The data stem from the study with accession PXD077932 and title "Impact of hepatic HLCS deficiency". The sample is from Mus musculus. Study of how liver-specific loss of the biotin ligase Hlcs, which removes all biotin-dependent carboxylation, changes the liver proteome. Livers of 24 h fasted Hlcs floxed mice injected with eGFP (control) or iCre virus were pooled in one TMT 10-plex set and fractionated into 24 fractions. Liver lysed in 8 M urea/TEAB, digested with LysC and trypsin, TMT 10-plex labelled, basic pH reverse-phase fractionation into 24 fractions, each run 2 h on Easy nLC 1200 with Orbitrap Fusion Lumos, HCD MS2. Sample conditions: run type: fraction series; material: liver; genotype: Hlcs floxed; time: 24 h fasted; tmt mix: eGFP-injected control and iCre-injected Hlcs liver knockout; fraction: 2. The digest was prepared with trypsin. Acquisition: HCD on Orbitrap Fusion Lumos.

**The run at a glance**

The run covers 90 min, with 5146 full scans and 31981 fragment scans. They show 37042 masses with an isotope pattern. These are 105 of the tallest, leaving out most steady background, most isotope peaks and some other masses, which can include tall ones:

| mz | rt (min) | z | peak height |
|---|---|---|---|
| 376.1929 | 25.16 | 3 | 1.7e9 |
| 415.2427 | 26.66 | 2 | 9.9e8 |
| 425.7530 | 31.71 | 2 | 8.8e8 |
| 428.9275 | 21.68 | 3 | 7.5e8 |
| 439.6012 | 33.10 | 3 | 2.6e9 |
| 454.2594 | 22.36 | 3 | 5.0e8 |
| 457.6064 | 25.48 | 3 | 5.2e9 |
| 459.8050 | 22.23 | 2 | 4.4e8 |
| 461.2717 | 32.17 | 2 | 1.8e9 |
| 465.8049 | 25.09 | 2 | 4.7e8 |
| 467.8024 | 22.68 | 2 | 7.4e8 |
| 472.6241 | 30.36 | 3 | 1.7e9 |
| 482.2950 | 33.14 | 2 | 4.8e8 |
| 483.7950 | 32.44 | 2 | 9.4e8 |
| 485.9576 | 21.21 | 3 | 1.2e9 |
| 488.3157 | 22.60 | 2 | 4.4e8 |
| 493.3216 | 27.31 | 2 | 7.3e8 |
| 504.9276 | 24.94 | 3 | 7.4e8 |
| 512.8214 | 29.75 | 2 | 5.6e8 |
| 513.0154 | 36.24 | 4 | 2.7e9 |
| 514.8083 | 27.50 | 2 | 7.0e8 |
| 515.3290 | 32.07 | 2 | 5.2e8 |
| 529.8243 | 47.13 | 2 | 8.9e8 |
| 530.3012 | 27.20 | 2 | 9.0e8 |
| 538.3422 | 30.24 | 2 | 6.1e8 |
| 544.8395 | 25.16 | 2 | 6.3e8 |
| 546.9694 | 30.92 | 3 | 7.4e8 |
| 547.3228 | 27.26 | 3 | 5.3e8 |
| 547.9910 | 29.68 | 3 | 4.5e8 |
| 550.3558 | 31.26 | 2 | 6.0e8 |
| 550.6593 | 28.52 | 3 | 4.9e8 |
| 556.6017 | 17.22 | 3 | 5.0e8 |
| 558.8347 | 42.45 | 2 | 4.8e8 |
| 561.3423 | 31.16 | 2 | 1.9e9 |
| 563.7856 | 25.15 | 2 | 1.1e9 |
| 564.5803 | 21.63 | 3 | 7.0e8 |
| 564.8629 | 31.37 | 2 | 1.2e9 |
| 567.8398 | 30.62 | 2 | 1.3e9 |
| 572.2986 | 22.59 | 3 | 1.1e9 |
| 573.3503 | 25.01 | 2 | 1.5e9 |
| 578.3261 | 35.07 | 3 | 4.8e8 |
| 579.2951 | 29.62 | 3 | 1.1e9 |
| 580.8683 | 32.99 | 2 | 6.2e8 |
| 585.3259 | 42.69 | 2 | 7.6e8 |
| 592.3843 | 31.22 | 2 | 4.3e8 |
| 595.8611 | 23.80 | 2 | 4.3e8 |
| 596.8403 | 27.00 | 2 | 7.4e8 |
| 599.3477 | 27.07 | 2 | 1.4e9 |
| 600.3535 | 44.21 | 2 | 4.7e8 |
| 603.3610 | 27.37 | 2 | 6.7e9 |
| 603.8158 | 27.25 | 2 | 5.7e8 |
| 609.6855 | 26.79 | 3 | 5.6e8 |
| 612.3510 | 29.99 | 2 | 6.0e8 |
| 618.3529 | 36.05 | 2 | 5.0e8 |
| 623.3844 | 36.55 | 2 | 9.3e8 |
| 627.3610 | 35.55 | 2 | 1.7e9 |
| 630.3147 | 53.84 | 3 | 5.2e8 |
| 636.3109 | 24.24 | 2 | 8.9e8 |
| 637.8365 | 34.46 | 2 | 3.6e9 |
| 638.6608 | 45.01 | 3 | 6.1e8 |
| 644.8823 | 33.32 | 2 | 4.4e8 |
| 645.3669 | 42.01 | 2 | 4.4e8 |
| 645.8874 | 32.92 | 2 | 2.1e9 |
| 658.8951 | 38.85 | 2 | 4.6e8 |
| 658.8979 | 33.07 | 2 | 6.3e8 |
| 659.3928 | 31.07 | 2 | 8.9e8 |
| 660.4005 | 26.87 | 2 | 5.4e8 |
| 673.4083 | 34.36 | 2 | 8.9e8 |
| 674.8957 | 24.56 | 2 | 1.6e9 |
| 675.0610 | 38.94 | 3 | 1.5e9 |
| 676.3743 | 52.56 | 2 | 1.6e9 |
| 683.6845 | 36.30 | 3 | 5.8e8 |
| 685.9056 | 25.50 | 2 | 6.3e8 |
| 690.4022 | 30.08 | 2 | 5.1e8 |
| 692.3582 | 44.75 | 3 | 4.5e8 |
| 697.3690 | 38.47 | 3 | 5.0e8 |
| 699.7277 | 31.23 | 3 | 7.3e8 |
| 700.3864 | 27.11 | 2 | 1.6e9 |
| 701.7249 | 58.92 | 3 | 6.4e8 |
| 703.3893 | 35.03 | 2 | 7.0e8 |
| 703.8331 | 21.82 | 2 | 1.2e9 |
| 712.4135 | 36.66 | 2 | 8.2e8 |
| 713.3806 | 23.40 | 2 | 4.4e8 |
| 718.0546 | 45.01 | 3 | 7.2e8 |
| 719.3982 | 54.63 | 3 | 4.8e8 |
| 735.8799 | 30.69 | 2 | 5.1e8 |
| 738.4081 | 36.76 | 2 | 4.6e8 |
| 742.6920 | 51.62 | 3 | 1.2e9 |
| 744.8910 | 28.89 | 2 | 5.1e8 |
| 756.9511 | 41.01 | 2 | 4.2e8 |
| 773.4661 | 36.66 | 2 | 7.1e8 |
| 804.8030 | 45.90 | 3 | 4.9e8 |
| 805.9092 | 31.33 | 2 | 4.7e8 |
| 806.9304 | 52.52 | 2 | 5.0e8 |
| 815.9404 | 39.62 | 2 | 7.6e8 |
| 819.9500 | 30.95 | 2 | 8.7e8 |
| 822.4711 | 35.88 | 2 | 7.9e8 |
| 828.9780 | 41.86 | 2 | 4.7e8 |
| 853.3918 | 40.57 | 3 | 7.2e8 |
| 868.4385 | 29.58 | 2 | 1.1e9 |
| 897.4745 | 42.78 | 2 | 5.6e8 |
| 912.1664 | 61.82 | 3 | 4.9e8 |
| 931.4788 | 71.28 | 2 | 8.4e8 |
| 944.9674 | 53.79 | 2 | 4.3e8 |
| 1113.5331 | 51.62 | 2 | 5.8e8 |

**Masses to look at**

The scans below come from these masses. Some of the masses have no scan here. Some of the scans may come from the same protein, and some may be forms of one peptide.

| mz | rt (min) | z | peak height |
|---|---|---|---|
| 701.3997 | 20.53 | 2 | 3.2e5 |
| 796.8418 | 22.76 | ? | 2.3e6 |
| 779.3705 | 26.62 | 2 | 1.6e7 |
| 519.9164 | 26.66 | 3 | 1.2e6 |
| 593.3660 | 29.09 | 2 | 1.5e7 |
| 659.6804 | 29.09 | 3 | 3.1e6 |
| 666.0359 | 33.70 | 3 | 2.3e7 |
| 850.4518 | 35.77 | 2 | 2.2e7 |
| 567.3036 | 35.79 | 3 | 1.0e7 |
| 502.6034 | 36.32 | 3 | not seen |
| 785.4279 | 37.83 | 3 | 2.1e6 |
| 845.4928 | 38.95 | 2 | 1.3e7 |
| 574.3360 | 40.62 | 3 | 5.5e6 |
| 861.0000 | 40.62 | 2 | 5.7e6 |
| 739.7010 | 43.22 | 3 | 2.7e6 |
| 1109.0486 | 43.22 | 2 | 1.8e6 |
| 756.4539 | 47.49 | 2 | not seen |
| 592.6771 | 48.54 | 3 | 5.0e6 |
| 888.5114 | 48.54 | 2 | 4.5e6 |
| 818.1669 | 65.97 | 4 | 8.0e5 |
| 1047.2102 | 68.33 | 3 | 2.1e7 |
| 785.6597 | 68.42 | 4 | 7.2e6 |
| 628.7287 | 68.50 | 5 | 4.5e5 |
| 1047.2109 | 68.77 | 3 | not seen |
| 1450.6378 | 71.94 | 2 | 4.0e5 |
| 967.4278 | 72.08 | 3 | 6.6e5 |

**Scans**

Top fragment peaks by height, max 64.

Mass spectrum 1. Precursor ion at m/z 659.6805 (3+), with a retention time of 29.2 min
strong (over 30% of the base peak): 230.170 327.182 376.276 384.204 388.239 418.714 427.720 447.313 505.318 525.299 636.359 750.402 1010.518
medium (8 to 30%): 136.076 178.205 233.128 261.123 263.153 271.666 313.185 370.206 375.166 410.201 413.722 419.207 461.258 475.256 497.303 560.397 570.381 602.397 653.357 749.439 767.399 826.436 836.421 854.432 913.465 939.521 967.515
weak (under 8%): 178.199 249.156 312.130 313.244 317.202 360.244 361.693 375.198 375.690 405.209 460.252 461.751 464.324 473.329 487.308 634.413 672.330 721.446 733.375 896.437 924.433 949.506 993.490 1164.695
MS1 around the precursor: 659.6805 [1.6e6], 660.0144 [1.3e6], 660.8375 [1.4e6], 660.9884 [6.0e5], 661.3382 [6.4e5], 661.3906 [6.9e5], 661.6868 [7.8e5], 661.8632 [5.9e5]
Call: (+229.16)-SAHQNSLPYNMEK(+229.16)
Estimated confidence: confident
Peak labels: 136.076: Imm-Y; 230.170: tag ion; 233.128: internal-PY-CO; 261.123: internal-PY; 263.153: b_3++; 317.202: b_1+; 327.182: b_4++; 360.244: a_2+; 375.166: internal-PYN; 375.198: b_5-H2O++; 375.690: b_5-NH3++; 376.276: y_1+; 384.204: b_5++; 388.239: b_2+; 418.714: b_6-H2O++; 419.207: b_6-NH3++; 427.720: b_6++; 475.256: b_7-H2O++; 487.308: y_2-H2O+; 497.303: a_3+; 505.318: y_2+; 525.299: b_3+; 636.359: y_3+; 653.357: b_4+; 733.375: y_4-NH3+; 750.402: y_4+; 767.399: b_5+; 826.436: a_6+; 836.421: b_6-H2O+; 854.432: b_6+; 896.437: y_5-NH3+; 913.465: y_5+; 939.521: a_7+; 949.506: b_7-H2O+; 967.515: b_7+; 993.490: y_6-NH3+; 1010.518: y_6+

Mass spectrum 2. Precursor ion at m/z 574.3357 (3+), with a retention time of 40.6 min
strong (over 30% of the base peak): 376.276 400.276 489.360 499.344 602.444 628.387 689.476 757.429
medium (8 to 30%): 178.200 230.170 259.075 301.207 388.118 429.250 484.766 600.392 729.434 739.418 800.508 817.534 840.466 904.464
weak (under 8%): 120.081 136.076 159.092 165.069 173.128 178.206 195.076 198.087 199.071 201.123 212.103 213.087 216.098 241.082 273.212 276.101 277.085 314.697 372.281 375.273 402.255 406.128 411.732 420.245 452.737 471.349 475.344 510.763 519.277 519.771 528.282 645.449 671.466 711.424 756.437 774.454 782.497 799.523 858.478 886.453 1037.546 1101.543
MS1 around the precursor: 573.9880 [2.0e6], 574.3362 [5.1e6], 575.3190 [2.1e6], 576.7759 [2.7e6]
Call: (+229.16)-AVVEEM(+15.99)QSLLK(+229.16)
Estimated confidence: confident
Peak labels: 173.128: internal-SL-CO; 198.087: internal-QS-H2O; 201.123: internal-SL; 216.098: internal-QS; 230.170: tag ion; 259.075: internal-EM(+15.99)-H2O; 273.212: a_1+; 276.101: internal-M(+15.99)Q; 277.085: internal-EM(+15.99); 301.207: b_1+; 372.281: a_2+; 376.276: y_1+; 388.118: internal-EEM(+15.99)-H2O; 400.276: b_2+; 406.128: internal-EEM(+15.99); 471.349: a_3+; 489.360: y_2+; 499.344: b_3+; 600.392: a_4+; 602.444: y_3+; 628.387: b_4+; 671.466: y_4-H2O+; 689.476: y_4+; 729.434: a_5+; 739.418: b_5-H2O+; 757.429: b_5+; 799.523: y_5-H2O+; 800.508: y_5-NH3+; 817.534: y_5+; 840.466: b_6-CH4SO+; 886.453: b_6-H2O+; 904.464: b_6+; 1101.543: b_8-H2O+

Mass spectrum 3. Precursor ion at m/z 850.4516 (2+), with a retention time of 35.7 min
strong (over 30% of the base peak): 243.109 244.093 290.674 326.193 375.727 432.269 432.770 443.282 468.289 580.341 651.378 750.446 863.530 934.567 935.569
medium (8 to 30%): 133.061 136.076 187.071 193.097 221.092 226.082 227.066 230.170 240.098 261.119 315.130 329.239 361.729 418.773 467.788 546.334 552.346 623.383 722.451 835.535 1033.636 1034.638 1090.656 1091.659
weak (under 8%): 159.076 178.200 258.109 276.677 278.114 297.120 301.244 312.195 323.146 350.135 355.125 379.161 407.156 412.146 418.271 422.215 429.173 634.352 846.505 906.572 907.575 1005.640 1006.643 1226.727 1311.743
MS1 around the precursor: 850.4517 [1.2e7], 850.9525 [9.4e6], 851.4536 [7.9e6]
Call: (+229.16)-VNHAVLAVGYGEQN
Estimated confidence: confident
Peak labels: 133.061: y_1+; 136.076: Imm-Y; 159.076: internal-GE-CO; 187.071: internal-GE; 193.097: internal-GY-CO; 221.092: internal-GY; 230.170: tag ion; 240.098: internal-EQ-H2O; 243.109: y_2-H2O+; 244.093: y_2-NH3+; 258.109: internal-EQ; 261.119: y_2+; 278.114: internal-GYG; 297.120: internal-GEQ-H2O; 301.244: a_1+; 315.130: internal-GEQ; 323.146: internal-NHA; 329.239: b_1+; 350.135: internal-YGE; 407.156: internal-GYGE; 422.215: internal-NHAV; 429.173: y_4-H2O+; 443.282: b_2+; 467.788: b_7++; 552.346: a_3+; 580.341: b_3+; 623.383: a_4+; 634.352: b_4-NH3+; 651.378: b_4+; 722.451: a_5+; 750.446: b_5+; 835.535: a_6+; 846.505: b_6-NH3+; 863.530: b_6+; 906.572: a_7+; 907.575: a_7+ iso1; 934.567: b_7+; 935.569: b_7+ iso1; 1005.640: a_8+; 1033.636: b_8+; 1090.656: b_9+

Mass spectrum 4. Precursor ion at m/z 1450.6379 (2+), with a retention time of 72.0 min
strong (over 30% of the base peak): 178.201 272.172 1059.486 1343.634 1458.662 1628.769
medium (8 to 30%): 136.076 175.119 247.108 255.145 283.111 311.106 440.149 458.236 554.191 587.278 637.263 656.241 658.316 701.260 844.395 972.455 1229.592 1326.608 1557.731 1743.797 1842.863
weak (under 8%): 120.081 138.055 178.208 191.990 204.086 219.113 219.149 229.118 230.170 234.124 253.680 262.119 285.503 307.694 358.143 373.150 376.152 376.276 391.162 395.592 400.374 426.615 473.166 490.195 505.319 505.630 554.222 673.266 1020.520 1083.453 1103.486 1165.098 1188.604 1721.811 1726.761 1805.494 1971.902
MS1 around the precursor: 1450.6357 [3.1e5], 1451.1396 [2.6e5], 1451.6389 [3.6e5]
Call: M(+15.99)YENFVEEVDAVDNGISQWAEGEPR
Estimated confidence: confident
Peak labels: 120.081: Imm-F; 136.076: Imm-Y; 175.119: y_1+; 229.118: internal-VE; 234.124: internal-NF-CO; 247.108: b_2-CH4SO+; 255.145: y_2-NH3+; 262.119: internal-NF; 272.172: y_2+; 283.111: a_2+; 311.106: b_2+; 373.150: internal-ENF-H2O; 376.152: b_3-CH4SO+; 391.162: internal-ENF; 440.149: b_3+; 458.236: y_4+; 490.195: b_4-CH4SO+; 554.191: b_4+; 554.222: internal-YENF; 587.278: y_5+; 637.263: b_5-CH4SO+; 658.316: y_6+; 673.266: a_5+; 701.260: b_5+; 844.395: y_7+; 972.455: y_8+; 1059.486: y_9+; 1229.592: y_11+; 1326.608: y_12-NH3+; 1343.634: y_12+; 1458.662: y_13+; 1557.731: y_14+; 1628.769: y_15+; 1726.761: y_16-NH3+; 1743.797: y_16+; 1842.863: y_17+; 1971.902: y_18+

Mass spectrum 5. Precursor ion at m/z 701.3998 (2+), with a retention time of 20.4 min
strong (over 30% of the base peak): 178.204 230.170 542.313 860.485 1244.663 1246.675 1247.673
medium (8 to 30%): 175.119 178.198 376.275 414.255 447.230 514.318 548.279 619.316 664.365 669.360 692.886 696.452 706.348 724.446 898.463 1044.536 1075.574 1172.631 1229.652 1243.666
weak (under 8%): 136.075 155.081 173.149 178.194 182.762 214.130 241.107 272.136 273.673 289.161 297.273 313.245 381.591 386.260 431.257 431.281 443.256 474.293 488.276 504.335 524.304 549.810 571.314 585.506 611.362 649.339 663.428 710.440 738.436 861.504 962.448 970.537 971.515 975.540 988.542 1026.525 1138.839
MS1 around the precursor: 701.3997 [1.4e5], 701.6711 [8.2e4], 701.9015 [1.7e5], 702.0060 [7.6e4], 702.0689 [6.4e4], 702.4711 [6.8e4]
Call: (+229.16)-PSQPVC(+57.02)QK(+229.16)
Estimated confidence: confident
Peak labels: 230.170: tag ion; 376.275: y_1+; 386.260: a_2+; 414.255: b_2+; 504.335: y_2+; 514.318: a_3+; 524.304: b_3-H2O+; 542.313: b_3+; 664.365: y_3+; 692.886: p-NH3++; 710.440: a_5+; 738.436: b_5+; 860.485: y_5+; 898.463: b_6+; 971.515: y_6-NH3+; 988.542: y_6+; 1026.525: b_7+; 1075.574: y_7+

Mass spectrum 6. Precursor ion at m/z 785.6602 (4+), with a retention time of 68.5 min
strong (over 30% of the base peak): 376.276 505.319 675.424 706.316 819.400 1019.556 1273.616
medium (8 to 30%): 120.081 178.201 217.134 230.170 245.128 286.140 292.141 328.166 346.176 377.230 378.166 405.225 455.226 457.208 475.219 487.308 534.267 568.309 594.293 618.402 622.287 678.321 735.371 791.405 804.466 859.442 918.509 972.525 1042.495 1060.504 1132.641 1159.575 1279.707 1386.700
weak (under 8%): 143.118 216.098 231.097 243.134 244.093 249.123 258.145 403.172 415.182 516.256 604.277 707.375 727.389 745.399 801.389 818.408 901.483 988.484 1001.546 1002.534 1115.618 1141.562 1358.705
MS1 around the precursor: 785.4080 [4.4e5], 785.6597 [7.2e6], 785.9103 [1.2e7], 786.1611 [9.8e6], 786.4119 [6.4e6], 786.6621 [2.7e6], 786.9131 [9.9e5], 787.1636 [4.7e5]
Call: DGIEPGHIPGSVNIPFTEFLTNEGLEK(+229.16)
Estimated confidence: confident
Peak labels: 120.081: Imm-F; 216.098: internal-TN; 217.134: internal-PF-CO; 230.170: tag ion; 231.097: internal-TE; 243.134: internal-IE; 244.093: internal-NE; 245.128: internal-PF; 249.123: internal-FT; 258.145: a_3+; 286.140: b_3+; 292.141: internal-PGH; 328.166: internal-PFT-H2O; 346.176: internal-PFT; 376.276: y_1+; 378.166: internal-FTE; 405.225: internal-PGHI; 415.182: b_4+; 455.226: internal-PGSVN; 475.219: internal-PFTE; 487.308: y_2-H2O+; 505.319: y_2+; 568.309: internal-PGSVNI; 618.402: y_3+; 622.287: internal-PFTEF; 675.424: y_4+; 678.321: a_7+; 706.316: b_7+; 735.371: internal-PFTEFL; 791.405: a_8+; 801.389: b_8-H2O+; 804.466: y_5+; 819.400: b_8+; 901.483: y_6-NH3+; 918.509: y_6+; 1001.546: y_7-H2O+; 1002.534: y_7-NH3+; 1019.556: y_7+; 1042.495: b_11-H2O+; 1060.504: b_11+; 1115.618: y_8-NH3+; 1132.641: y_8+; 1141.562: b_12-H2O+; 1159.575: b_12+; 1273.616: b_13+; 1279.707: y_9+; 1358.705: a_14+; 1386.700: b_14+

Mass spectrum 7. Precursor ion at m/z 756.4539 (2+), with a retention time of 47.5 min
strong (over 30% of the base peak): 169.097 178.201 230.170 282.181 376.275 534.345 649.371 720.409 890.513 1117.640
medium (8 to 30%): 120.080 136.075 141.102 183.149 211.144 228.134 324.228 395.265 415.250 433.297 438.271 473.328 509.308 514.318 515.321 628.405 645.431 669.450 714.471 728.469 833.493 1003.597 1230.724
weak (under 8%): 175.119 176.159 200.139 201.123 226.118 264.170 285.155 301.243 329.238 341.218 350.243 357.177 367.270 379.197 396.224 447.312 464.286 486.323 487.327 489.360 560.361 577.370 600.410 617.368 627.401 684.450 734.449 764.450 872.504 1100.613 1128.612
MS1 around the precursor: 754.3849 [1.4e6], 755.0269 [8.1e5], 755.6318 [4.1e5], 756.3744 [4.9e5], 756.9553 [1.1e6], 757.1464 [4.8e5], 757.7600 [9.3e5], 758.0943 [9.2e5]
Call: APIINIGIADTGK(+229.16)
Estimated confidence: confident
Peak labels: 141.102: a_2+; 169.097: b_2+; 183.149: internal-PI-CO; 200.139: internal-IN-CO; 211.144: internal-PI; 228.134: internal-IN; 230.170: tag ion; 264.170: b_3-H2O+; 282.181: b_3+; 285.155: internal-NIG; 324.228: internal-PII; 341.218: internal-IIN; 357.177: internal-GIAD; 367.270: a_4+; 376.275: y_1+; 395.265: b_4+; 433.297: y_2+; 438.271: internal-PIIN; 509.308: b_5+; 534.345: y_3+; 649.371: y_4+; 720.409: y_5+; 833.493: y_6+; 872.504: y_7-H2O+; 890.513: y_7+; 1003.597: y_8+; 1100.613: y_9-NH3+; 1117.640: y_9+; 1230.724: y_10+

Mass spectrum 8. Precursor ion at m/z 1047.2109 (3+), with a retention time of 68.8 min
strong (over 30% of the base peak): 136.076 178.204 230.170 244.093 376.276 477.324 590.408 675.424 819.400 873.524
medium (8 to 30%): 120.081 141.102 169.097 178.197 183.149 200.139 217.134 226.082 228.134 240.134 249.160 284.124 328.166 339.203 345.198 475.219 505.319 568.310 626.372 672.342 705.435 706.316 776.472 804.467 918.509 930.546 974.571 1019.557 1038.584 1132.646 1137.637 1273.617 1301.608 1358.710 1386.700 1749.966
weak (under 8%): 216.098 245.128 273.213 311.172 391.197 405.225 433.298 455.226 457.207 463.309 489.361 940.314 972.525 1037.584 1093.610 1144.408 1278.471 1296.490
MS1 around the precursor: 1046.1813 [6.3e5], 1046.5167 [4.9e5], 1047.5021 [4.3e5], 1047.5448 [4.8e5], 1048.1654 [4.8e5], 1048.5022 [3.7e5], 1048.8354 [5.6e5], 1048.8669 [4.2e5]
Same neutral mass as scan 6, at another charge and at about the same time. Recurring here: that scan's b_14+, y_1+, y_2+, y_4+, y_5+, y_6+, y_7+ and y_8+.
Call: DGIEPGHIPGSVNIPFTEFLTNEGLEK(+229.16)
Estimated confidence: probable
Peak labels: 120.081: Imm-F; 230.170: tag ion; 284.124: internal-EPG; 376.276: y_1+; 405.225: internal-PGHI; 455.226: internal-PGSVN; 475.219: internal-PFTE; 505.319: y_2+; 568.310: internal-PGSVNI; 675.424: y_4+; 706.316: b_7+; 804.467: y_5+; 819.400: b_8+; 918.509: y_6+; 1019.557: y_7+; 1132.646: y_8+; 1273.617: b_13+; 1358.710: a_14+; 1386.700: b_14+

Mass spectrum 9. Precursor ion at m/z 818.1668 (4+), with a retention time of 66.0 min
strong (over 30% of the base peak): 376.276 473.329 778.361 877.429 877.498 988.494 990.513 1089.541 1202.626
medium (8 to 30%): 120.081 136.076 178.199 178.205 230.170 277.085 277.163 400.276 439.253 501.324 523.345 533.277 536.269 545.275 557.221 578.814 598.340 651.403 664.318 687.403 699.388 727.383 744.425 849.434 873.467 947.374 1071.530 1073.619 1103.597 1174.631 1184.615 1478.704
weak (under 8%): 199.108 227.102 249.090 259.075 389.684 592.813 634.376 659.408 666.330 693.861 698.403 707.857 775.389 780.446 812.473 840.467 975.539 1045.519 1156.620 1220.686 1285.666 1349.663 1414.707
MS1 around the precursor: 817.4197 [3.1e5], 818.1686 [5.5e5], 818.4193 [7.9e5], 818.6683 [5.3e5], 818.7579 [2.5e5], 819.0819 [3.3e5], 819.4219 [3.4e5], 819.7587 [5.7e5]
Call: (+229.16)-SSEMNVLIPTEGGDFNEFPVPEQFK(+229.16)
Estimated confidence: confident
Peak labels: 120.081: Imm-F; 230.170: tag ion; 376.276: y_1+; 439.253: y_5++; 523.345: y_2+; 533.277: b_3+; 557.221: internal-PTEGGD; 634.376: y_3-NH3+; 651.403: y_3+; 664.318: b_4+; 778.361: b_5+; 780.446: y_4+; 849.434: a_6+; 877.429: b_6+; 877.498: y_5+; 990.513: b_7+; 1073.619: y_7+; 1103.597: b_8+; 1220.686: y_8+

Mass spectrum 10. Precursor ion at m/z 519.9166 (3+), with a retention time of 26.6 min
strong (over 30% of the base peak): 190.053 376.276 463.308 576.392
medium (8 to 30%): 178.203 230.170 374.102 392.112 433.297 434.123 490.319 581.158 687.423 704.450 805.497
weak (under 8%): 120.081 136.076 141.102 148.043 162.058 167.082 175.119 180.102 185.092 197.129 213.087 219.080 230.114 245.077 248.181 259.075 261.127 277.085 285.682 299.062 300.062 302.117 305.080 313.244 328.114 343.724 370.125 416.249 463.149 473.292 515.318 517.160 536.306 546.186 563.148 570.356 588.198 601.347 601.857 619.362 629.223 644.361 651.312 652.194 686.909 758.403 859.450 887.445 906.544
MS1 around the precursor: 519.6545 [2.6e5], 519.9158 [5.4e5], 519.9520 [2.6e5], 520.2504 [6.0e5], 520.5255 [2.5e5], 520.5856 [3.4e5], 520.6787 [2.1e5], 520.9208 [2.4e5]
Call: (+42.01)-M(+15.99)DEM(+15.99)ATTQISK(+229.16)
Estimated confidence: confident
Peak labels: 162.058: a_1+; 190.053: b_1+; 219.080: internal-M(+15.99)A; 230.114: internal-TQ; 230.170: tag ion; 245.077: internal-DE; 277.085: a_2+; 305.080: b_2+; 343.724: y_4-H2O++; 370.125: b_3-CH4SO+; 374.102: internal-DEM(+15.99)-H2O; 376.276: y_1+; 392.112: internal-DEM(+15.99); 434.123: b_3+; 463.149: internal-DEM(+15.99)A; 463.308: y_2+; 517.160: b_4-CH4SO+; 563.148: b_4-H2O+; 576.392: y_3+; 581.158: b_4+; 588.198: b_5-CH4SO+; 652.194: b_5+; 687.423: y_4-NH3+; 704.450: y_4+; 805.497: y_5+; 906.544: y_6+

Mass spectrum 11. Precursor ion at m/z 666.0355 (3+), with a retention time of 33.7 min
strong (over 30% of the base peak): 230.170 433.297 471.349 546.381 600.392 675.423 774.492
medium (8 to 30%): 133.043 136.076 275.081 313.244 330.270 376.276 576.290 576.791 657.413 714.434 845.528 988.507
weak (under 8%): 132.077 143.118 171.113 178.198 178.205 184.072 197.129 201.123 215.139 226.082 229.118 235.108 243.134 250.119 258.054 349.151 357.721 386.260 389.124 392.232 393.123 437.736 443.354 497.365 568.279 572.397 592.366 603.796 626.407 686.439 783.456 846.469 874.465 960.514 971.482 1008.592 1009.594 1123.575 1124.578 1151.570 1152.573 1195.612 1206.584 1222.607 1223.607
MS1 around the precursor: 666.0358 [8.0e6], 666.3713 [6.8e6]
Call: K(+229.16)LENC(+57.02)NYAVELGK(+229.16)
Estimated confidence: likely
Could also be: K(+229.16)IENC(+57.02)NYAVELGK(+229.16), unlikely
Leucine and isoleucine cannot be told apart here.
Peak labels under the best match: 133.043: Imm-C(cam); 136.076: Imm-Y; 143.118: internal-AV-CO; 171.113: internal-AV; 201.123: internal-VE-CO; 215.139: internal-LE-CO; 229.118: internal-VE; 230.170: tag ion; 235.108: internal-YA; 243.134: internal-LE; 275.081: internal-NC(+57.02); 330.270: a_1+; 349.151: internal-NYA; 357.721: b_4++; 376.276: y_1+; 389.124: internal-NC(+57.02)N; 433.297: y_2+; 437.736: b_5++; 443.354: a_2+; 471.349: b_2+; 546.381: y_3+; 572.397: a_3+; 576.290: b_7++; 576.791: b_7++ iso1; 600.392: b_3+; 657.413: y_4-H2O+; 675.423: y_4+; 686.439: a_4+; 714.434: b_4+; 774.492: y_5+; 845.528: y_6+; 846.469: a_5+; 874.465: b_5+; 960.514: a_6+; 971.482: b_6-NH3+; 988.507: b_6+; 1008.592: y_7+; 1009.594: y_7+ iso1; 1123.575: a_7+; 1124.578: a_7+ iso1; 1151.570: b_7+; 1222.607: b_8+; 1223.607: b_8+ iso1

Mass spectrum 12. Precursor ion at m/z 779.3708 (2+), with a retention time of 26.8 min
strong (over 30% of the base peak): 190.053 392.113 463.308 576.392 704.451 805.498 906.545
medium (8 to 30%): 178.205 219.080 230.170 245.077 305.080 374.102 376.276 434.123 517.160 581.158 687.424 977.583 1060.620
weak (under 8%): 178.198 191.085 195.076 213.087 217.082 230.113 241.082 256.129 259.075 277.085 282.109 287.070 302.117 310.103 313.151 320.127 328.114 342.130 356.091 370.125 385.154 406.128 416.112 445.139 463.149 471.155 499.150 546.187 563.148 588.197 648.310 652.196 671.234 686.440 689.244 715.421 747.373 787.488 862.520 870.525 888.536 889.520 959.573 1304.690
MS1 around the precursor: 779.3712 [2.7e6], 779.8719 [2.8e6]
The same neutral mass as scan 10, in a different charge state and at about the same time. Shared peaks include that scan's b_4+, b_5+, y_1+, y_2+, y_3+, y_4+, y_5+ and y_6+.
Call: (+42.01)-M(+15.99)DEM(+15.99)ATTQISK(+229.16)
Estimated confidence: confident
Peak labels: 190.053: b_1+; 191.085: internal-M(+15.99)A-CO; 217.082: internal-DE-CO; 219.080: internal-M(+15.99)A; 230.113: internal-TQ; 230.170: tag ion; 241.082: b_2-CH4SO+; 245.077: internal-DE; 277.085: a_2+; 287.070: b_2-H2O+; 302.117: internal-M(+15.99)AT-H2O; 305.080: b_2+; 320.127: internal-M(+15.99)AT; 370.125: b_3-CH4SO+; 374.102: internal-DEM(+15.99)-H2O; 376.276: y_1+; 392.113: internal-DEM(+15.99); 406.128: a_3+; 416.112: b_3-H2O+; 434.123: b_3+; 463.149: internal-DEM(+15.99)A; 463.308: y_2+; 517.160: b_4-CH4SO+; 563.148: b_4-H2O+; 576.392: y_3+; 581.158: b_4+; 588.197: b_5-CH4SO+; 652.196: b_5+; 686.440: y_4-H2O+; 687.424: y_4-NH3+; 689.244: b_6-CH4SO+; 704.451: y_4+; 747.373: p-CH4SO++; 787.488: y_5-H2O+; 805.498: y_5+; 888.536: y_6-H2O+; 889.520: y_6-NH3+; 906.545: y_6+; 959.573: y_7-H2O+; 977.583: y_7+; 1060.620: y_8-CH4SO+; 1304.690: y_10-CH4SO+

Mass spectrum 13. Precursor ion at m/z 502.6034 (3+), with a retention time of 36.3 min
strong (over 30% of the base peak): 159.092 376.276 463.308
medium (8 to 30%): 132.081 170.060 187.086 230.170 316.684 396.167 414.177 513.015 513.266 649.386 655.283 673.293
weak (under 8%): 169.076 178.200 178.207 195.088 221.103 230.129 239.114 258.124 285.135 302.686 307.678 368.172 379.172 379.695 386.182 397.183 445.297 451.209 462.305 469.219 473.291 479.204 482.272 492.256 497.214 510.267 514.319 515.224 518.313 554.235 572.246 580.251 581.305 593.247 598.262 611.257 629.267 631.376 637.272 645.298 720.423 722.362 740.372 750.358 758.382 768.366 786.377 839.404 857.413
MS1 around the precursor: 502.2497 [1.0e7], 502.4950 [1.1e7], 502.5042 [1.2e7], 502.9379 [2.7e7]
Call: EFHTTGLAWSK(+229.16)
Estimated confidence: confident
Peak labels: 159.092: Imm-W; 221.103: internal-HT-H2O; 230.129: internal-AW-CO; 230.170: tag ion; 239.114: internal-HT; 258.124: internal-AW; 285.135: internal-FH; 316.684: y_3-NH3++; 376.276: y_1+; 386.182: a_3+; 396.167: b_3-H2O+; 397.183: internal-HTTG; 414.177: b_3+; 445.297: y_2-H2O+; 463.308: y_2+; 497.214: b_4-H2O+; 515.224: b_4+; 598.262: b_5-H2O+; 631.376: y_3-H2O+; 645.298: a_6+; 649.386: y_3+; 655.283: b_6-H2O+; 673.293: b_6+; 720.423: y_4+; 758.382: a_7+; 768.366: b_7-H2O+; 786.377: b_7+; 839.404: b_8-H2O+; 857.413: b_8+

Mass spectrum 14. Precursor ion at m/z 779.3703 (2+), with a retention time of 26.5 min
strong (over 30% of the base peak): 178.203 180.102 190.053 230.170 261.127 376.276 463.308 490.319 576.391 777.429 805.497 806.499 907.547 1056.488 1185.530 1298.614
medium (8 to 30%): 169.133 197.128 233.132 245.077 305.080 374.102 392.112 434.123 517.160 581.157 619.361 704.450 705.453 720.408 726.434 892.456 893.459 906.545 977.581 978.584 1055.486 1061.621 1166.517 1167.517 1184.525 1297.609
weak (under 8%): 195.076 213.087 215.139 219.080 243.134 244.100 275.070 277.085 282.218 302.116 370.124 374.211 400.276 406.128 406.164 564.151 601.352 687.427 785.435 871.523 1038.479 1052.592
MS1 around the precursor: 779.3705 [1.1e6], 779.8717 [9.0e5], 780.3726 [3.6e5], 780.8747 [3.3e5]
Same precursor as scan 12 and at about the same time. Recurring here: that scan's b_4+, y_1+, y_2+, y_3+, y_4+, y_5+, y_6+ and y_7+.
Call: (+42.01)-M(+15.99)DEM(+15.99)ATTQISK(+229.16)
Estimated confidence: confident
Peak labels: 190.053: b_1+; 230.170: tag ion; 277.085: a_2+; 305.080: b_2+; 370.124: b_3-CH4SO+; 374.102: internal-DEM(+15.99)-H2O; 376.276: y_1+; 392.112: internal-DEM(+15.99); 406.128: a_3+; 434.123: b_3+; 463.308: y_2+; 517.160: b_4-CH4SO+; 576.391: y_3+; 581.157: b_4+; 687.427: y_4-NH3+; 704.450: y_4+; 805.497: y_5+; 906.545: y_6+; 977.581: y_7+

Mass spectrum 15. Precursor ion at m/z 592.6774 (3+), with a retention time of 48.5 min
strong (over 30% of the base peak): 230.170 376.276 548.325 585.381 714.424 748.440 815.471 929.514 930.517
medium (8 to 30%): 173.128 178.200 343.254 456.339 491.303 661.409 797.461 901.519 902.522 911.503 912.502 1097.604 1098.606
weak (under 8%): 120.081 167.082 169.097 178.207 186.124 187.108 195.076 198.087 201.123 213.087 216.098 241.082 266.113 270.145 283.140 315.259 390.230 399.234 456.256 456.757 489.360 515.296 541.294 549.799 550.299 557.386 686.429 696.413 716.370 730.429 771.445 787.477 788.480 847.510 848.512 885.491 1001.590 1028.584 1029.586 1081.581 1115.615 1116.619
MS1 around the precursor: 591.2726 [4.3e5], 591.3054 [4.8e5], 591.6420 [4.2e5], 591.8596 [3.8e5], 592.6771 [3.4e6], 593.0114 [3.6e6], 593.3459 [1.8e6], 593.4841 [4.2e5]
Call: (+229.16)-ILEETNVSLGDK(+229.16)
Estimated confidence: confident
Peak labels: 169.097: internal-VS-H2O; 173.128: internal-SL-CO; 187.108: internal-VS; 198.087: internal-TN-H2O; 201.123: internal-SL; 216.098: internal-TN; 230.170: tag ion; 315.259: a_1+; 343.254: b_1+; 376.276: y_1+; 456.339: b_2+; 491.303: y_2+; 548.325: y_3+; 557.386: a_3+; 585.381: b_3+; 661.409: y_4+; 686.429: a_4+; 696.413: b_4-H2O+; 714.424: b_4+; 730.429: y_5-H2O+; 748.440: y_5+; 787.477: a_5+; 797.461: b_5-H2O+; 815.471: b_5+; 847.510: y_6+; 901.519: a_6+; 902.522: a_6+ iso1; 911.503: b_6-H2O+; 929.514: b_6+; 1028.584: b_7+; 1097.604: b_8-H2O+; 1115.615: b_8+

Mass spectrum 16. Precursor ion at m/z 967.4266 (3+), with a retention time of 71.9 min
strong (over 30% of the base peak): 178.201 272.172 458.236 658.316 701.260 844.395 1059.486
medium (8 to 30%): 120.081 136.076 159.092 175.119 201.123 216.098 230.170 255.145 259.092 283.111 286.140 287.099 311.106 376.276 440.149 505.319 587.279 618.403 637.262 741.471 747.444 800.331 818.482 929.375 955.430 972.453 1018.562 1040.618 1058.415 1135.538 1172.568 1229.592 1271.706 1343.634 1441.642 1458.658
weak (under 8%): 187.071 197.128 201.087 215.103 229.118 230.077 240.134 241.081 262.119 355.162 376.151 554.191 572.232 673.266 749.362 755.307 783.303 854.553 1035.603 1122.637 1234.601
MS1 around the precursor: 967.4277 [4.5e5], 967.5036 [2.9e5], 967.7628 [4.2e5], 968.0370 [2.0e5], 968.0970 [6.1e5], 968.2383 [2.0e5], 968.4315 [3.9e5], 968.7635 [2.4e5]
The same neutral mass as scan 4, at another charge and at about the same time. The peaks in common include scan 4's y_5+, y_6+, y_7+, y_8+, y_9+, y_11+, y_12+ and y_13+.
Call: M(+15.99)YENFVEEVDAVDNGISQWAEGEPR
Estimated confidence: confident
Peak labels: 120.081: Imm-F; 136.076: Imm-Y; 159.092: Imm-W; 175.119: y_1+; 187.071: internal-DA; 201.087: internal-AE; 201.123: internal-IS; 215.103: internal-VD; 216.098: internal-SQ; 229.118: internal-VE; 230.077: internal-DN; 241.081: internal-EE-H2O; 255.145: y_2-NH3+; 259.092: internal-EE; 262.119: internal-NF; 272.172: y_2+; 283.111: a_2+; 286.140: internal-VDA; 287.099: internal-DNG; 311.106: b_2+; 376.151: b_3-CH4SO+; 440.149: b_3+; 458.236: y_4+; 554.191: b_4+; 587.279: y_5+; 637.262: b_5-CH4SO+; 658.316: y_6+; 673.266: a_5+; 701.260: b_5+; 783.303: b_6-NH3+; 800.331: b_6+; 844.395: y_7+; 929.375: b_7+; 955.430: y_8-NH3+; 972.453: y_8+; 1058.415: b_8+; 1059.486: y_9+; 1172.568: y_10+; 1229.592: y_11+; 1343.634: y_12+; 1441.642: y_13-NH3+; 1458.658: y_13+

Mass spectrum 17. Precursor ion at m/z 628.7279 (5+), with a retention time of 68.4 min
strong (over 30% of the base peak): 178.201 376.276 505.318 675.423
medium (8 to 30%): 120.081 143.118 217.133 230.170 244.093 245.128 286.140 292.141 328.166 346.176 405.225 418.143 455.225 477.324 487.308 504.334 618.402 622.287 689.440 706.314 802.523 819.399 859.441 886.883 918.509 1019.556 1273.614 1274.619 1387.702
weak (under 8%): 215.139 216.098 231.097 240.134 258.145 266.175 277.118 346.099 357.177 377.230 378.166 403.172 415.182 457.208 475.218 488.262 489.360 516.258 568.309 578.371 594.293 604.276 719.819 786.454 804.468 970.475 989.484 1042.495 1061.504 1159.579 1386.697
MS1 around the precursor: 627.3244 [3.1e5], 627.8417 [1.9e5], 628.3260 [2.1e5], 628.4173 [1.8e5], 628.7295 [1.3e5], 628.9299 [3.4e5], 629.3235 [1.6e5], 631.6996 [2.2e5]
The same neutral mass as scan 8, at another charge and at about the same time. The peaks in common include scan 8's b_13+, b_14+, y_1+, y_2+, y_4+, y_5+, y_6+ and y_7+.
Call: DGIEPGHIPGSVNIPFTEFLTNEGLEK(+229.16)
Estimated confidence: confident
Peak labels: 120.081: Imm-F; 215.139: internal-LT; 216.098: internal-TN; 217.133: internal-PF-CO; 230.170: tag ion; 231.097: internal-TE; 244.093: internal-NE; 245.128: internal-PF; 258.145: a_3+; 277.118: internal-EF; 286.140: b_3+; 292.141: internal-PGH; 328.166: internal-PFT-H2O; 346.176: internal-PFT; 376.276: y_1+; 378.166: internal-FTE; 405.225: internal-PGHI; 415.182: b_4+; 455.225: internal-PGSVN; 475.218: internal-PFTE; 487.308: y_2-H2O+; 505.318: y_2+; 568.309: internal-PGSVNI; 618.402: y_3+; 622.287: internal-PFTEF; 675.423: y_4+; 706.314: b_7+; 786.454: y_5-H2O+; 804.468: y_5+; 819.399: b_8+; 918.509: y_6+; 1019.556: y_7+; 1042.495: b_11-H2O+; 1159.579: b_12+; 1273.614: b_13+; 1274.619: b_13+ iso1; 1386.697: b_14+; 1387.702: b_14+ iso1

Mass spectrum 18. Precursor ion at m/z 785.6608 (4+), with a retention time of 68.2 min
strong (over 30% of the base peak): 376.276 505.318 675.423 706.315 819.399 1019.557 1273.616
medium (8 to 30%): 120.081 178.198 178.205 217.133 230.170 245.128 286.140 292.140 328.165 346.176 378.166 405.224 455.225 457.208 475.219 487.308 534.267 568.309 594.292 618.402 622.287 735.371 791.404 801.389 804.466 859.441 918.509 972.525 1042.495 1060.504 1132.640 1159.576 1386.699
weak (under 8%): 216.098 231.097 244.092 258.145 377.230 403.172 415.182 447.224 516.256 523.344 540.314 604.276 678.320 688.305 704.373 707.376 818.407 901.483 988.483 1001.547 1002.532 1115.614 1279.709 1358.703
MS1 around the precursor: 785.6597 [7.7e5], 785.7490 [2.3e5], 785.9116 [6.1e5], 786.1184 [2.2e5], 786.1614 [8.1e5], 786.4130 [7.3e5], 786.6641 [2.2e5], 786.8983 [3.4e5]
The same precursor as scan 6 and at about the same time. Shared peaks include that scan's y_2+, y_3+, y_4+, y_5+, y_6+, y_7+, y_8+ and y_9+.
Call: DGIEPGHIPGSVNIPFTEFLTNEGLEK(+229.16)
Estimated confidence: confident
Peak labels: 120.081: Imm-F; 216.098: internal-TN; 217.133: internal-PF-CO; 230.170: tag ion; 231.097: internal-TE; 244.092: internal-NE; 245.128: internal-PF; 258.145: a_3+; 286.140: b_3+; 292.140: internal-PGH; 328.165: internal-PFT-H2O; 346.176: internal-PFT; 376.276: y_1+; 378.166: internal-FTE; 405.224: internal-PGHI; 415.182: b_4+; 455.225: internal-PGSVN; 475.219: internal-PFTE; 487.308: y_2-H2O+; 505.318: y_2+; 568.309: internal-PGSVNI; 618.402: y_3+; 622.287: internal-PFTEF; 675.423: y_4+; 678.320: a_7+; 688.305: b_7-H2O+; 706.315: b_7+; 735.371: internal-PFTEFL; 791.404: a_8+; 801.389: b_8-H2O+; 804.466: y_5+; 819.399: b_8+; 901.483: y_6-NH3+; 918.509: y_6+; 1001.547: y_7-H2O+; 1002.532: y_7-NH3+; 1019.557: y_7+; 1042.495: b_11-H2O+; 1060.504: b_11+; 1115.614: y_8-NH3+; 1132.640: y_8+; 1159.576: b_12+; 1273.616: b_13+; 1279.709: y_9+; 1358.703: a_14+; 1386.699: b_14+

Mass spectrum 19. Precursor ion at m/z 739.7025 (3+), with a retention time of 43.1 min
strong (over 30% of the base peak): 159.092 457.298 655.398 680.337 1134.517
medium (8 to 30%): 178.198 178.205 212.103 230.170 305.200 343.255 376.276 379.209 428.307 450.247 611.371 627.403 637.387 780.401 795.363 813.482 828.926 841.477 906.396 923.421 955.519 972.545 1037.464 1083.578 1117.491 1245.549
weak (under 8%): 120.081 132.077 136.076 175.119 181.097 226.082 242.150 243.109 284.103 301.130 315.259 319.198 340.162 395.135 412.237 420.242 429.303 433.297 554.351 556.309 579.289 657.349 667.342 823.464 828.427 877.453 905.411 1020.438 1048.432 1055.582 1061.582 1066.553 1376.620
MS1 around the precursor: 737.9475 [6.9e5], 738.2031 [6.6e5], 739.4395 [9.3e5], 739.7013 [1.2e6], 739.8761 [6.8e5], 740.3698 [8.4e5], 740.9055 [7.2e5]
Call: (+229.16)-LNPTWNQPNQDTEAGFR
Estimated confidence: confident
Peak labels: 120.081: Imm-F; 159.092: Imm-W; 175.119: y_1+; 212.103: internal-NP; 230.170: tag ion; 243.109: internal-NQ; 301.130: internal-WN; 315.259: a_1+; 340.162: internal-NQP; 343.255: b_1+; 379.209: y_3+; 429.303: a_2+; 450.247: y_4+; 457.298: b_2+; 554.351: b_3+; 579.289: y_5+; 627.403: a_4+; 637.387: b_4-H2O+; 655.398: b_4+; 680.337: y_6+; 795.363: y_7+; 813.482: a_5+; 823.464: b_5-H2O+; 841.477: b_5+; 905.411: y_8-H2O+; 906.396: y_8-NH3+; 923.421: y_8+; 955.519: b_6+; 1020.438: y_9-NH3+; 1037.464: y_9+; 1055.582: a_7+; 1066.553: b_7-NH3+; 1083.578: b_7+; 1117.491: y_10-NH3+; 1134.517: y_10+; 1245.549: y_11-NH3+; 1376.620: y_12+

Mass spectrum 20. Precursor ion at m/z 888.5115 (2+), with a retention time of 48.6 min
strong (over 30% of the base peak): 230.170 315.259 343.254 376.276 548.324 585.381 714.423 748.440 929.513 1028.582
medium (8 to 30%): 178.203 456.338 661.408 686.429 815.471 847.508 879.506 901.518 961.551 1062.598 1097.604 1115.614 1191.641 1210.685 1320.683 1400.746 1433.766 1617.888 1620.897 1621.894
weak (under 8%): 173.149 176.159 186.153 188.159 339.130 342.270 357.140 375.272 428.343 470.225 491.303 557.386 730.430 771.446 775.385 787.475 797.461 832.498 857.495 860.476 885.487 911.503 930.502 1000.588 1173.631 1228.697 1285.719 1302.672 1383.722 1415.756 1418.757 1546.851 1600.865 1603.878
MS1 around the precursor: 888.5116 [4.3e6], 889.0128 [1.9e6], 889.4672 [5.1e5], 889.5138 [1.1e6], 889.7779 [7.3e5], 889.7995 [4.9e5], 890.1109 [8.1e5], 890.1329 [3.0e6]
The same neutral mass as scan 15, at another charge and at about the same time. Shared peaks include scan 15's b_7+, b_8+, y_1+, y_2+, y_3+, y_4+, y_5+ and y_6+.
Call: (+229.16)-ILEETNVSLGDK(+229.16)
Estimated confidence: confident
Peak labels: 230.170: tag ion; 315.259: a_1+; 343.254: b_1+; 376.276: y_1+; 428.343: a_2+; 456.338: b_2+; 491.303: y_2+; 548.324: y_3+; 557.386: a_3+; 585.381: b_3+; 661.408: y_4+; 686.429: a_4+; 714.423: b_4+; 730.430: y_5-H2O+; 748.440: y_5+; 787.475: a_5+; 797.461: b_5-H2O+; 815.471: b_5+; 847.508: y_6+; 879.506: p-H2O++; 901.518: a_6+; 911.503: b_6-H2O+; 929.513: b_6+; 961.551: y_7+; 1000.588: a_7+; 1028.582: b_7+; 1062.598: y_8+; 1097.604: b_8-H2O+; 1115.614: b_8+; 1173.631: y_9-H2O+; 1191.641: y_9+; 1210.685: b_9-H2O+; 1228.697: b_9+; 1285.719: b_10+; 1302.672: y_10-H2O+; 1320.683: y_10+; 1383.722: b_11-NH3+; 1400.746: b_11+; 1415.756: y_11-H2O+; 1433.766: y_11+

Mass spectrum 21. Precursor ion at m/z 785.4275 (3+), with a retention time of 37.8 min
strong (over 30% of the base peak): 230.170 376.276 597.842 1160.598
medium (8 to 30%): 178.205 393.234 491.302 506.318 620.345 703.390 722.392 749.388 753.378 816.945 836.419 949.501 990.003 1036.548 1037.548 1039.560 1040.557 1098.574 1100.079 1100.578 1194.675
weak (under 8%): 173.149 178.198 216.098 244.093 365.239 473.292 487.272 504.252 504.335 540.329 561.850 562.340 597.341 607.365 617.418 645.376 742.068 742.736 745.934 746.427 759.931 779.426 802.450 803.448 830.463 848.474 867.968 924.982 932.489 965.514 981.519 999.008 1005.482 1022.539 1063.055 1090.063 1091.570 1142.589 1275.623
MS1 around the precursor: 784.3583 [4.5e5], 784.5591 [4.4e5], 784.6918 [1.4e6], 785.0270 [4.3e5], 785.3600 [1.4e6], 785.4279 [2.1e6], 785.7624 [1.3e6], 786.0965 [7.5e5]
Call: (+229.16)-YLTDK(+229.16)DPNLSEEDK(+229.16)
Estimated confidence: confident
Peak labels: 230.170: tag ion; 365.239: a_1+; 376.276: y_1+; 393.234: b_1+; 473.292: y_2-H2O+; 491.302: y_2+; 506.318: b_2+; 540.329: b_5++; 597.842: b_6++; 607.365: b_3+; 620.345: y_3+; 703.390: b_8++; 722.392: b_4+; 749.388: y_4+; 759.931: b_9++; 779.426: p-H2O+++; 803.448: b_10++; 816.945: y_10++; 836.419: y_5+; 867.968: b_11++; 924.982: y_12++; 932.489: b_12++; 949.501: y_6+; 981.519: y_13++; 990.003: b_13++; 1142.589: y_8-H2O+; 1160.598: y_8+; 1194.675: b_6+; 1275.623: y_9+

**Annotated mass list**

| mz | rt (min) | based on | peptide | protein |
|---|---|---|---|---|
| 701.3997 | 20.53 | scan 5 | (+229.16)-PSQPVC(+57.02)QK(+229.16) | Tbl2 |
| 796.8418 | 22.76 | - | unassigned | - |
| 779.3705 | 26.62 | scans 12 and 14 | (+42.01)-M(+15.99)DEM(+15.99)ATTQISK(+229.16) | Pls3 |
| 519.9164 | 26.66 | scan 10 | (+42.01)-M(+15.99)DEM(+15.99)ATTQISK(+229.16) | Pls3 |
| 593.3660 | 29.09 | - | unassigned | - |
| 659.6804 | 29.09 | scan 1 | (+229.16)-SAHQNSLPYNMEK(+229.16) | Mia3 |
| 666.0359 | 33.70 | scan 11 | K(+229.16)LENC(+57.02)NYAVELGK(+229.16) (I or L uncertain) | Pls3 (or a close relative) |
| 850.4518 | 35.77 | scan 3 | (+229.16)-VNHAVLAVGYGEQN | Ctsh |
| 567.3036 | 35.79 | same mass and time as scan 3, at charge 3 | (+229.16)-VNHAVLAVGYGEQN | Ctsh |
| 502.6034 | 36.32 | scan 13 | EFHTTGLAWSK(+229.16) | Cap1 |
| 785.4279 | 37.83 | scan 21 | (+229.16)-YLTDK(+229.16)DPNLSEEDK(+229.16) | Mia3 |
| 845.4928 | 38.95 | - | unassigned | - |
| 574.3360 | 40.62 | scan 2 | (+229.16)-AVVEEM(+15.99)QSLLK(+229.16) | Tbl2 |
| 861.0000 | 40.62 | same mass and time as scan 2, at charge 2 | (+229.16)-AVVEEM(+15.99)QSLLK(+229.16) | Tbl2 |
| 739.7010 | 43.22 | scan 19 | (+229.16)-LNPTWNQPNQDTEAGFR | Myg1 |
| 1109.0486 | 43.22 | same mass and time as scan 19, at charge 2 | (+229.16)-LNPTWNQPNQDTEAGFR | Myg1 |
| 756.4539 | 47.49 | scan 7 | APIINIGIADTGK(+229.16) | Tbl2 |
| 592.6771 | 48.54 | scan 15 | (+229.16)-ILEETNVSLGDK(+229.16) | Mia3 |
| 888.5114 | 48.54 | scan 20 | (+229.16)-ILEETNVSLGDK(+229.16) | Mia3 |
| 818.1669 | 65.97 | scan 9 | (+229.16)-SSEMNVLIPTEGGDFNEFPVPEQFK(+229.16) | Cap1 |
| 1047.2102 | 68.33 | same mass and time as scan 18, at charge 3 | DGIEPGHIPGSVNIPFTEFLTNEGLEK(+229.16) | Mpst |
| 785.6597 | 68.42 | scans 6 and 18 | DGIEPGHIPGSVNIPFTEFLTNEGLEK(+229.16) | Mpst |
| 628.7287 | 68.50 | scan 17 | DGIEPGHIPGSVNIPFTEFLTNEGLEK(+229.16) | Mpst |
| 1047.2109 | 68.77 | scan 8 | DGIEPGHIPGSVNIPFTEFLTNEGLEK(+229.16) | Mpst |
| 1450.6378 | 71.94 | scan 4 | M(+15.99)YENFVEEVDAVDNGISQWAEGEPR | Myg1 |
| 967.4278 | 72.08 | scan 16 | M(+15.99)YENFVEEVDAVDNGISQWAEGEPR | Myg1 |

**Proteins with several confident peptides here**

- Scans 1, 15, 20 and 21: 3 peptides of Transport and Golgi organization protein 1 homolog (Mia3, Q8BI84). These scans cover residues 353-366, 942-954 and 1298-1309 of its 1930 residues.
- Scans 2, 5 and 7: 3 peptides of Transducin beta-like protein 2 (Tbl2, Q9R099). These scans cover residues 38-45, 185-197 and 402-412 of its 442 residues.
- Scans 4, 16 and 19: 2 peptides of MYG1 exonuclease (Myg1, Q9JK81). These scans cover residues 163-187 and 201-217 of its 380 residues.
- Scans 9 and 13: 2 peptides of Adenylyl cyclase-associated protein 1 (Cap1, P40124). These scans cover residues 198-208 and 433-457 of its 474 residues.
- Scans 10, 11, 12 and 14: 2 peptides of Plastin-3 (Pls3, Q99K51). These scans cover residues 1-11 and 459-471 of its 630 residues. 1 of the peptides could also come from a close relative.